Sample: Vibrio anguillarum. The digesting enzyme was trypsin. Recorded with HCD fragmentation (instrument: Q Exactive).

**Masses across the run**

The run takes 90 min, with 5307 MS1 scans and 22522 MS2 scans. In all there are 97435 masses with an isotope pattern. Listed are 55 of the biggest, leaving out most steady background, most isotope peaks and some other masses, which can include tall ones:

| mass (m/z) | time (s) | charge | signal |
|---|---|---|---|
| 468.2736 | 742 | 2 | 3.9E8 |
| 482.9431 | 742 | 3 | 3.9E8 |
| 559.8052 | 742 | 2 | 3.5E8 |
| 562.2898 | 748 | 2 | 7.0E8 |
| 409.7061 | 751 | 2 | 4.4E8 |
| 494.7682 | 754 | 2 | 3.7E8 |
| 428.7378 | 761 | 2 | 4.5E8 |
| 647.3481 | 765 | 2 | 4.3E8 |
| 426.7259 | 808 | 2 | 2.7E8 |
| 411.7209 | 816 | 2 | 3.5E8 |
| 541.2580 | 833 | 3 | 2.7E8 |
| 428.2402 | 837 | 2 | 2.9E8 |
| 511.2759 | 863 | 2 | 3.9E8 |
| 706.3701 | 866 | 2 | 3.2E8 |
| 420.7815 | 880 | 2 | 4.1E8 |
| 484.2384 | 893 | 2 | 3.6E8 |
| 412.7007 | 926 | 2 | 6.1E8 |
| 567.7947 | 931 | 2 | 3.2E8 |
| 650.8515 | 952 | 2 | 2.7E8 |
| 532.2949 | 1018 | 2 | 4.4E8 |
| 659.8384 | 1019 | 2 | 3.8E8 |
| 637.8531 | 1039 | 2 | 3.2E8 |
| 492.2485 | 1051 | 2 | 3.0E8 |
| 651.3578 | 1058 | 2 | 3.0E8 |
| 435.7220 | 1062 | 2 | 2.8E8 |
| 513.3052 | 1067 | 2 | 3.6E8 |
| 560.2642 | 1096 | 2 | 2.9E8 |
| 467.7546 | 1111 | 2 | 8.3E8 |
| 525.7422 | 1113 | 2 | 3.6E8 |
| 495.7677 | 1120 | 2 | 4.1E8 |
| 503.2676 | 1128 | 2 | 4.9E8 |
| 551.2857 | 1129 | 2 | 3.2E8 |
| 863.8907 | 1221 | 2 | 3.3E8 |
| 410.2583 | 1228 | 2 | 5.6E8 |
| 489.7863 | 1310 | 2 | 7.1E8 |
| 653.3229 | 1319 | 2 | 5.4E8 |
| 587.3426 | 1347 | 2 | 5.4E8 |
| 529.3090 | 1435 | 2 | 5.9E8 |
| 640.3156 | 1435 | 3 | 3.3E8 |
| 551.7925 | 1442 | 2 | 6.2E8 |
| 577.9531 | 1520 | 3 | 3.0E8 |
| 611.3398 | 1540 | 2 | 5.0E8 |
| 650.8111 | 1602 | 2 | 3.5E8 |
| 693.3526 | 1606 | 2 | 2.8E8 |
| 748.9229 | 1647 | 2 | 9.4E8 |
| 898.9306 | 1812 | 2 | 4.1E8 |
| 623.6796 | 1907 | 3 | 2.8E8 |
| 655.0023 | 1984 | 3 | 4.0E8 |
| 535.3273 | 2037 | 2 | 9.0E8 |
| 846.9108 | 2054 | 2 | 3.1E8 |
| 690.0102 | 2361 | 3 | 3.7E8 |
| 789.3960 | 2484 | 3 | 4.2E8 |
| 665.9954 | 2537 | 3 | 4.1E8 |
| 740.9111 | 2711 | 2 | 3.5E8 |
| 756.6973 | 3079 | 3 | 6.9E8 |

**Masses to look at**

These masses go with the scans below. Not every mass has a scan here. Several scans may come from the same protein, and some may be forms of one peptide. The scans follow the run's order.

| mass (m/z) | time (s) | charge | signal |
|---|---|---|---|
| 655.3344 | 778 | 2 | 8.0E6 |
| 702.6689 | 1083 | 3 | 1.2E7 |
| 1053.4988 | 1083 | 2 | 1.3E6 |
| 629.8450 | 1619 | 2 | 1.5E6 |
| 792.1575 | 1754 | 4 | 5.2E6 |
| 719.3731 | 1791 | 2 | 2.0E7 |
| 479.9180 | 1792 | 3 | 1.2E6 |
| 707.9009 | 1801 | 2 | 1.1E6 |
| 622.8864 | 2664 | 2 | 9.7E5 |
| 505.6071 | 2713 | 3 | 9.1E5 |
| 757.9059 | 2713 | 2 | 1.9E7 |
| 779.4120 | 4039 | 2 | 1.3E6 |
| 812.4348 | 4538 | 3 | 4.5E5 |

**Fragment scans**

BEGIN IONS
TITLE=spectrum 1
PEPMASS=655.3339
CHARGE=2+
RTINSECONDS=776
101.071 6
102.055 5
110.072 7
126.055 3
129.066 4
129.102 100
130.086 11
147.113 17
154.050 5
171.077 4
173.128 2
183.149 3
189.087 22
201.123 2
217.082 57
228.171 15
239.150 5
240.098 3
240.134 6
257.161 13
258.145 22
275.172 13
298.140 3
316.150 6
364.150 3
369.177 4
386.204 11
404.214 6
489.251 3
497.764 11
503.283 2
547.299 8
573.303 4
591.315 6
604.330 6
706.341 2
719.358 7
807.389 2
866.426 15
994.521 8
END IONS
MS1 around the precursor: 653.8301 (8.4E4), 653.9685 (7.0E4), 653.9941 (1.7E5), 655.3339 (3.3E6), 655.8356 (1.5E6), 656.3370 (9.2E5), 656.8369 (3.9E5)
Assigned peaks: [(101.071, "Q immonium"), (102.055, "E immonium"), (129.102, "y1-18"), (130.086, "y1-17"), (147.113, "y1"), (173.128, "int(TV-28)"), (189.087, "a2"), (201.123, "int(TV)"), (217.082, "b2"), (228.171, "int(VK)"), (257.161, "y2-18"), (258.145, "y2-17"), (275.172, "y2"), (298.140, "b3-18"), (316.150, "b3"), (364.150, "int(FDT)"), (386.204, "y3-18"), (404.214, "y3"), (489.251, "y8-17(2+)"), (497.764, "y8(2+)"), (503.283, "y4"), (547.299, "y9(2+)"), (573.303, "b5-18"), (591.315, "b5"), (604.330, "y5"), (706.341, "b6"), (719.358, "y6"), (807.389, "b7"), (866.426, "y7"), (994.521, "y8")]
Potential peptides: {"SEVKFDTVEQK": "very likely"}
Source protein: Peptidyl-prolyl cis-trans isomerase (DYL72_05485, A0A289GD43)

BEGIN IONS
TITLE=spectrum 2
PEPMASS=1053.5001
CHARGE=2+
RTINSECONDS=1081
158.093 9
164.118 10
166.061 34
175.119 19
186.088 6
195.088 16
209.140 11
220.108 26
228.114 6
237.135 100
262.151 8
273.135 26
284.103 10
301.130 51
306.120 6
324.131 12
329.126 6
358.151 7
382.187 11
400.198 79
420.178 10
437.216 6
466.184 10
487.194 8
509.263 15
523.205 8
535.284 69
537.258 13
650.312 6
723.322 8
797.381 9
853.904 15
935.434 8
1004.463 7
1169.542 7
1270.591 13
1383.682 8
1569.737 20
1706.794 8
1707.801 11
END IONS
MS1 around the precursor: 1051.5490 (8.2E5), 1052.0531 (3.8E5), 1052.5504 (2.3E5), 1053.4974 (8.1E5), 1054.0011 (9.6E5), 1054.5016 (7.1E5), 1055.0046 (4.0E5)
Assigned peaks: [(158.093, "y1-17"), (175.119, "y1"), (195.088, "int(HG)"), (209.140, "a2"), (237.135, "b2"), (262.151, "y2"), (273.135, "int(HY-28)"), (301.130, "int(HY)"), (306.120, "int(HGE-18)"), (324.131, "int(HGE)"), (358.151, "int(YHG)"), (382.187, "b3-18"), (400.198, "b3"), (437.216, "int(HGEL)"), (487.194, "int(YHGE)"), (509.263, "a4"), (535.284, "y5"), (537.258, "b4"), (650.312, "y6"), (723.322, "b6"), (797.381, "y7"), (853.904, "y16(2+)"), (935.434, "y17(2+)"), (1169.542, "y11"), (1270.591, "y12"), (1383.682, "y13"), (1569.737, "y15"), (1706.794, "y16"), (1707.801, "y16+i")]
Potential peptides: {"VHYHGELTDGTVFDSSVSR": "near certain"}
Source protein: Peptidyl-prolyl cis-trans isomerase (DYL72_05485, A0A289GD43)

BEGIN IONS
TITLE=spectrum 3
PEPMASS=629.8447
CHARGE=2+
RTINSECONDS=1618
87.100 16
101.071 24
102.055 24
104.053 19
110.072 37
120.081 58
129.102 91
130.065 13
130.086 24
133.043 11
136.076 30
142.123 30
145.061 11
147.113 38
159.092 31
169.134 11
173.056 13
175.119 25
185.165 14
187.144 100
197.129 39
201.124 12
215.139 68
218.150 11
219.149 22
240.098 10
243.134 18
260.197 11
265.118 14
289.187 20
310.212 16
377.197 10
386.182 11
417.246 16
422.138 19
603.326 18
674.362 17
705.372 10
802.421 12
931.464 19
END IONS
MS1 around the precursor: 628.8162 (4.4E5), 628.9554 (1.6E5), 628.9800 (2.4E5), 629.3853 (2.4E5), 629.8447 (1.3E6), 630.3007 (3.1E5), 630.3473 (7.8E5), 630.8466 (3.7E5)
Assigned peaks: [(101.071, "Q immonium"), (102.055, "E immonium"), (129.102, "y1-18"), (130.086, "y1-17"), (147.113, "y1"), (159.092, "W immonium"), (187.144, "a2"), (197.129, "b2-18"), (201.124, "y2-17"), (215.139, "b2"), (218.150, "y2"), (243.134, "int(IE)"), (289.187, "y3"), (310.212, "b3-18"), (386.182, "int(QAW)"), (417.246, "y4"), (603.326, "y5"), (674.362, "y6"), (802.421, "y7"), (931.464, "y8")]
Potential peptides: {"ITIEQAWQAAK": "near certain"}
Source protein: TolC family protein (DYL72_18030, A0A289GFB0)

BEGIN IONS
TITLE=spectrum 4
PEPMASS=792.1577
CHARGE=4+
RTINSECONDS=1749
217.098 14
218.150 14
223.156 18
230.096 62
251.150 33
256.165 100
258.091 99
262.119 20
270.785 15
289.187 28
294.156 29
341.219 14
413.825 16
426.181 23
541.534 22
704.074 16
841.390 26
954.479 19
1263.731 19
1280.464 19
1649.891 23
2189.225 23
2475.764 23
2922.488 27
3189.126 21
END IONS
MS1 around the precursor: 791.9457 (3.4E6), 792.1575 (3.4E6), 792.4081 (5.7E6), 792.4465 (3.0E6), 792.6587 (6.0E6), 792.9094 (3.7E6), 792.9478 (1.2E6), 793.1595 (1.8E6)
Assigned peaks: [(218.150, "y2"), (256.165, "b3"), (289.187, "y3"), (954.479, "b19(2+)")]
Potential peptides: {"ALAAALM[Oxidation]TFC[Carbamidomethyl]GAVTFSAHAITIEQAWQAAK": "toss-up"}
Source protein: TolC family protein (DYL72_18030, A0A289GFB0), if the peptide is right

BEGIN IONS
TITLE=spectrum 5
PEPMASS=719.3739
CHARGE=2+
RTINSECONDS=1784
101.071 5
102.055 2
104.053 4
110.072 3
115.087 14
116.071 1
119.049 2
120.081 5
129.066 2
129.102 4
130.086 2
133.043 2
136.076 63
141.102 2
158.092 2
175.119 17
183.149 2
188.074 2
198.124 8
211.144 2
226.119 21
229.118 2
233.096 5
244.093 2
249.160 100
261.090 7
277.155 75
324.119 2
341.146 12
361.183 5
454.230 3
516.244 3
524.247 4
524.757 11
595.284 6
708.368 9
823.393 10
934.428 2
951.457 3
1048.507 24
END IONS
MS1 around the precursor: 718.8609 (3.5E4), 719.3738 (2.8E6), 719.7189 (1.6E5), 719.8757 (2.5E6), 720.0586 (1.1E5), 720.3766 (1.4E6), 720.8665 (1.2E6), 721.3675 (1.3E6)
Assigned peaks: [(101.071, "Q immonium"), (102.055, "E immonium"), (136.076, "Y immonium"), (158.092, "y1-17"), (175.119, "y1"), (183.149, "int(IP-28)"), (198.124, "int(PQ-28)"), (211.144, "int(IP)"), (226.119, "int(PQ)"), (229.118, "int(DL)"), (244.093, "int(QD)"), (249.160, "a2"), (277.155, "b2"), (341.146, "int(PQD)"), (361.183, "y3"), (454.230, "int(IPQD)"), (516.244, "y9-17(2+)"), (524.247, "y4"), (524.757, "y9(2+)"), (595.284, "y5"), (708.368, "y6"), (823.393, "y7"), (934.428, "y8-17"), (951.457, "y8"), (1048.507, "y9")]
Potential peptides: {"LYIPQDLAYGER": "near certain"}
Source protein: Peptidyl-prolyl cis-trans isomerase (DYL72_05485, A0A289GD43)

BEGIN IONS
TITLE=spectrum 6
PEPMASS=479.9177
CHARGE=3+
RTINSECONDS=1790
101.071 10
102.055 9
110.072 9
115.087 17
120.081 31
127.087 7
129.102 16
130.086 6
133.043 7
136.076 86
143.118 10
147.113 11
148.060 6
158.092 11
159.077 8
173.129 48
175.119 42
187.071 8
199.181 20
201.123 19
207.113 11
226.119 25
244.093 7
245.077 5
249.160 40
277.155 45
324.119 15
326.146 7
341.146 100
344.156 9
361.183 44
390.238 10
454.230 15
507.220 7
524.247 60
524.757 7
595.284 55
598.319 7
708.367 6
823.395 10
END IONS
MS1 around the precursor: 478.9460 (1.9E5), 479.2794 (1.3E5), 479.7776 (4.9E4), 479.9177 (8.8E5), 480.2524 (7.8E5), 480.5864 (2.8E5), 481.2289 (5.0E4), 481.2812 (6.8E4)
The same neutral mass as scan 5, in a different charge state and at about the same time. Shared peaks include scan 5's b2, y1, y3, y4, y5, y6, y7 and y9(2+).
Assigned peaks: [(101.071, "Q immonium"), (102.055, "E immonium"), (136.076, "Y immonium"), (158.092, "y1-17"), (159.077, "int(GE-28)"), (175.119, "y1"), (187.071, "int(GE)"), (226.119, "int(PQ)"), (244.093, "int(QD)"), (249.160, "a2"), (277.155, "b2"), (341.146, "int(PQD)"), (344.156, "y3-17"), (361.183, "y3"), (390.238, "b3"), (454.230, "int(IPQD)"), (507.220, "y4-17"), (524.247, "y4"), (524.757, "y9(2+)"), (595.284, "y5"), (598.319, "b5-17"), (708.367, "y6"), (823.395, "y7")]
Potential peptides: {"LYIPQDLAYGER": "near certain"}
Source protein: Peptidyl-prolyl cis-trans isomerase (DYL72_05485, A0A289GD43)

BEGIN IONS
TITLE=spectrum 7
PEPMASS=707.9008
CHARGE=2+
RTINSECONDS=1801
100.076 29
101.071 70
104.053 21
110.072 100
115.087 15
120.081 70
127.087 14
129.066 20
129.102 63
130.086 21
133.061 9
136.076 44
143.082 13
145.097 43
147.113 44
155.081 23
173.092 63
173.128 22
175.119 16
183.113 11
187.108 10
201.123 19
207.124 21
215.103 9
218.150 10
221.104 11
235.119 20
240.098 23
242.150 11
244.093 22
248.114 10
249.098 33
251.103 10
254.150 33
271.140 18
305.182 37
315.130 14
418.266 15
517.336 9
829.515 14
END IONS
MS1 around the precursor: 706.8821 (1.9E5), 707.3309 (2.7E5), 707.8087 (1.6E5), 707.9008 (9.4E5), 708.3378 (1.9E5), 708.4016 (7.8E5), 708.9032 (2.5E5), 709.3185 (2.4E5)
Assigned peaks: [(101.071, "Q immonium"), (129.102, "y1-18"), (130.086, "y1-17"), (145.097, "a2"), (147.113, "y1"), (155.081, "b2-18"), (173.092, "b2"), (201.123, "y2-17"), (218.150, "y2"), (254.150, "b3-18"), (271.140, "int(QAA)"), (305.182, "y3"), (315.130, "int(DQA)"), (418.266, "y4"), (517.336, "y5"), (829.515, "y8")]
Potential peptides: {"ATVDQAALQVLSAK": "near certain"}
Source protein: TolC family protein (DYL72_18030, A0A289GFB0)

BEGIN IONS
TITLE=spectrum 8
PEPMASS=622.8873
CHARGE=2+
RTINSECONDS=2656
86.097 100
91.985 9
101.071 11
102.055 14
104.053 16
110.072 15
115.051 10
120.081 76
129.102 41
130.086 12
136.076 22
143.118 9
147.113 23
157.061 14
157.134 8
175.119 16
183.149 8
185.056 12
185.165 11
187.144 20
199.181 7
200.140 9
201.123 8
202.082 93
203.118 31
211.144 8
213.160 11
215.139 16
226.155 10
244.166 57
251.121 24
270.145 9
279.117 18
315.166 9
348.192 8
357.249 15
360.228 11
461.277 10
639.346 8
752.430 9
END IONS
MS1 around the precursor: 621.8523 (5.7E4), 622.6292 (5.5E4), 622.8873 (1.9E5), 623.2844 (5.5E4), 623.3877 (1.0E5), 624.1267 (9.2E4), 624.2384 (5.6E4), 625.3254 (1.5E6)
Assigned peaks: [(86.097, "L/I immonium"), (120.081, "F immonium"), (129.102, "y1-18"), (130.086, "y1-17"), (147.113, "y1"), (183.149, "int(LP-28)"), (185.056, "b2-17"), (185.165, "int(VL-28)"), (187.144, "int(LT-28)"), (202.082, "b2"), (211.144, "int(LP)"), (213.160, "int(VL)"), (215.139, "int(LT)"), (226.155, "y2-18"), (244.166, "y2"), (315.166, "b3"), (348.192, "int(TFV)"), (357.249, "y3"), (360.228, "int(FVL)"), (461.277, "int(LTFV)")]
Potential peptides: {"SNLTFVLILPK": "near certain"}
Source protein: Recombination-associated protein RdgC (rdgC, A0AAW4AAE8)

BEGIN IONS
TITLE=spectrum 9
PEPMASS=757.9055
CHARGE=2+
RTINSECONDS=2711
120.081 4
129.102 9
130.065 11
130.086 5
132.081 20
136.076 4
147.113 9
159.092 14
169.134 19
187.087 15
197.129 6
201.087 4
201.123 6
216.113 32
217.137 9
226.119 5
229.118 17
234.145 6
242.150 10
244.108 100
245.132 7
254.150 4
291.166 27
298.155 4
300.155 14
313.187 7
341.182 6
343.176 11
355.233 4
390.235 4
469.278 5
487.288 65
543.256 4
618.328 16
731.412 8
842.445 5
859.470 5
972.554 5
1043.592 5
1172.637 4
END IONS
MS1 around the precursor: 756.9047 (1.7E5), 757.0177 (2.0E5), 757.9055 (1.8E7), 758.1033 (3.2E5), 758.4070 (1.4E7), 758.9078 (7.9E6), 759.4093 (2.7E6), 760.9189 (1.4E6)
Assigned peaks: [(129.102, "y1-18"), (130.086, "y1-17"), (147.113, "y1"), (159.092, "W immonium"), (169.134, "int(PV-28)"), (197.129, "int(PV)"), (201.087, "int(EA)"), (201.123, "int(VE-28)"), (216.113, "a2"), (217.137, "int(LM-28)"), (229.118, "int(VE)"), (234.145, "y2"), (242.150, "int(LQ)"), (244.108, "b2"), (245.132, "int(LM)"), (254.150, "int(PVG)"), (291.166, "y3"), (300.155, "int(VEA)"), (313.187, "int(ALQ)"), (341.182, "int(PVGS)"), (343.176, "b3"), (355.233, "int(LQL)"), (390.235, "y4"), (469.278, "y5-18"), (487.288, "y5"), (543.256, "b5"), (618.328, "y6"), (731.412, "y7"), (842.445, "y8-17"), (859.470, "y8"), (972.554, "y9"), (1043.592, "y10"), (1172.637, "y11")]
Potential peptides: {"GWVEALQLMPVGSK": "near certain"}
Source protein: Peptidyl-prolyl cis-trans isomerase (DYL72_05485, A0A289GD43)

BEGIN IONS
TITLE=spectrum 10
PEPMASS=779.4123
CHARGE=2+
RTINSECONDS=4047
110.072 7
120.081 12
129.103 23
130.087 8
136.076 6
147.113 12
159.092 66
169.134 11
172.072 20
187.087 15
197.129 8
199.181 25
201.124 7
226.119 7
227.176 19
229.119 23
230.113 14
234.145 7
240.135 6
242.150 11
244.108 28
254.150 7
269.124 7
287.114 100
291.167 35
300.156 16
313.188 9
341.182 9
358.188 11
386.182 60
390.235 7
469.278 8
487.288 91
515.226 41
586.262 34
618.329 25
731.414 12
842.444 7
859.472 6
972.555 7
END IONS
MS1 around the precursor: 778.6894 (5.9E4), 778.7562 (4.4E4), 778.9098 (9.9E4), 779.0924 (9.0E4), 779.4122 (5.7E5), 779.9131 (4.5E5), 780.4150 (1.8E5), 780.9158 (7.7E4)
Relative to scan 9, the neutral mass is about 43.01 Da heavier. Shared peaks include scan 9's y2, y3, y4, y5, y6, y7, y8 and y9. Moved by the same mass: that scan's b2 to 287.114, b3 to 386.182, b5 to 586.262.
Assigned peaks: [(129.103, "y1-18"), (130.087, "y1-17"), (147.113, "y1"), (159.092, "W immonium"), (169.134, "int(PV-28)"), (197.129, "int(PV)"), (201.124, "int(VE-28)"), (229.119, "int(VE)"), (234.145, "y2"), (242.150, "int(LQ)"), (254.150, "int(PVG)"), (287.114, "b2"), (291.167, "y3"), (300.156, "int(VEA)"), (313.188, "int(ALQ)"), (341.182, "int(PVGS)"), (358.188, "a3"), (386.182, "b3"), (390.235, "y4"), (469.278, "y5-18"), (487.288, "y5"), (515.226, "b4"), (586.262, "b5"), (618.329, "y6"), (731.414, "y7"), (842.444, "y8-17"), (859.472, "y8"), (972.555, "y9")]
Potential peptides: {"[Carbamyl]-GWVEALQLMPVGSK": "very likely"}
Source protein: Peptidyl-prolyl cis-trans isomerase (DYL72_05485, A0A289GD43)

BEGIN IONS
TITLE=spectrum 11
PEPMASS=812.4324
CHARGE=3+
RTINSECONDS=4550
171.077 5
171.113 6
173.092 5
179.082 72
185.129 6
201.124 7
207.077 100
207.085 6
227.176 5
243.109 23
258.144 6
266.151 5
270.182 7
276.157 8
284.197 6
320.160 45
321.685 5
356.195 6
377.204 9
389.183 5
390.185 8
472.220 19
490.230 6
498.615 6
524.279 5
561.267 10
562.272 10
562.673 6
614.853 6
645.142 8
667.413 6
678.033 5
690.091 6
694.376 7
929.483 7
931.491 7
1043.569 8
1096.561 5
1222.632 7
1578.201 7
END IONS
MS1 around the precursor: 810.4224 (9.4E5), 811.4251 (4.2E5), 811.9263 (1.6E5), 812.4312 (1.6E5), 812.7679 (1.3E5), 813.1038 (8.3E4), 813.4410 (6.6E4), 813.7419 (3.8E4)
Assigned peaks: [(171.113, "b2"), (243.109, "y2"), (284.197, "b3"), (356.195, "y3"), (667.413, "b7")]
Potential peptides: {"IGLLQAAGQLDDDVIASLSQALHS": "toss-up"}
Source protein: TolC family protein (DYL72_18030, A0A289GFB0), if the peptide is right

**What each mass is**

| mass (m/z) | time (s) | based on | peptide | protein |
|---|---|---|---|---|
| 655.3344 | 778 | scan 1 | SEVKFDTVEQK | Peptidyl-prolyl cis-trans isomerase (A0A289GD43) |
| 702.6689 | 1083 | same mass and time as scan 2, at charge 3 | VHYHGELTDGTVFDSSVSR | Peptidyl-prolyl cis-trans isomerase (A0A289GD43) |
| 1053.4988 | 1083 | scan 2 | VHYHGELTDGTVFDSSVSR | Peptidyl-prolyl cis-trans isomerase (A0A289GD43) |
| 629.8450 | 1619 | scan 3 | ITIEQAWQAAK | TolC family protein (A0A289GFB0) |
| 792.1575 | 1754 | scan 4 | ALAAALM[Oxidation]TFC[Carbamidomethyl]GAVTFSAHAITIEQAWQAAK (uncertain) | TolC family protein (A0A289GFB0), if the peptide is right |
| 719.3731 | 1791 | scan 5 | LYIPQDLAYGER | Peptidyl-prolyl cis-trans isomerase (A0A289GD43) |
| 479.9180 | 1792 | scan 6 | LYIPQDLAYGER | Peptidyl-prolyl cis-trans isomerase (A0A289GD43) |
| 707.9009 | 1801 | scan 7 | ATVDQAALQVLSAK | TolC family protein (A0A289GFB0) |
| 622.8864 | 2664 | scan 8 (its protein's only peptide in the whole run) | SNLTFVLILPK | rdgC (rests on one peptide) |
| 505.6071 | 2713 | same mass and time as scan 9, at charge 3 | GWVEALQLMPVGSK | Peptidyl-prolyl cis-trans isomerase (A0A289GD43) |
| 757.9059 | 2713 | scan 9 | GWVEALQLMPVGSK | Peptidyl-prolyl cis-trans isomerase (A0A289GD43) |
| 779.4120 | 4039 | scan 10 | [Carbamyl]-GWVEALQLMPVGSK | Peptidyl-prolyl cis-trans isomerase (A0A289GD43) |
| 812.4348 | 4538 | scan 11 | IGLLQAAGQLDDDVIASLSQALHS (uncertain) | TolC family protein (A0A289GFB0), if the peptide is right |

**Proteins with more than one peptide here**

- Scans 1, 2, 5, 6, 9 and 10: 4 peptides of Peptidyl-prolyl cis-trans isomerase (DYL72_05485, A0A289GD43). These scans cover residues 2-12, 125-143, 157-170 and 173-184 of its 206 residues.
- Scans 3 and 7: 2 peptides of TolC family protein (DYL72_18030, A0A289GFB0). These scans cover residues 30-40 and 307-320 of its 428 residues. Scans 4 and 11 may belong here too.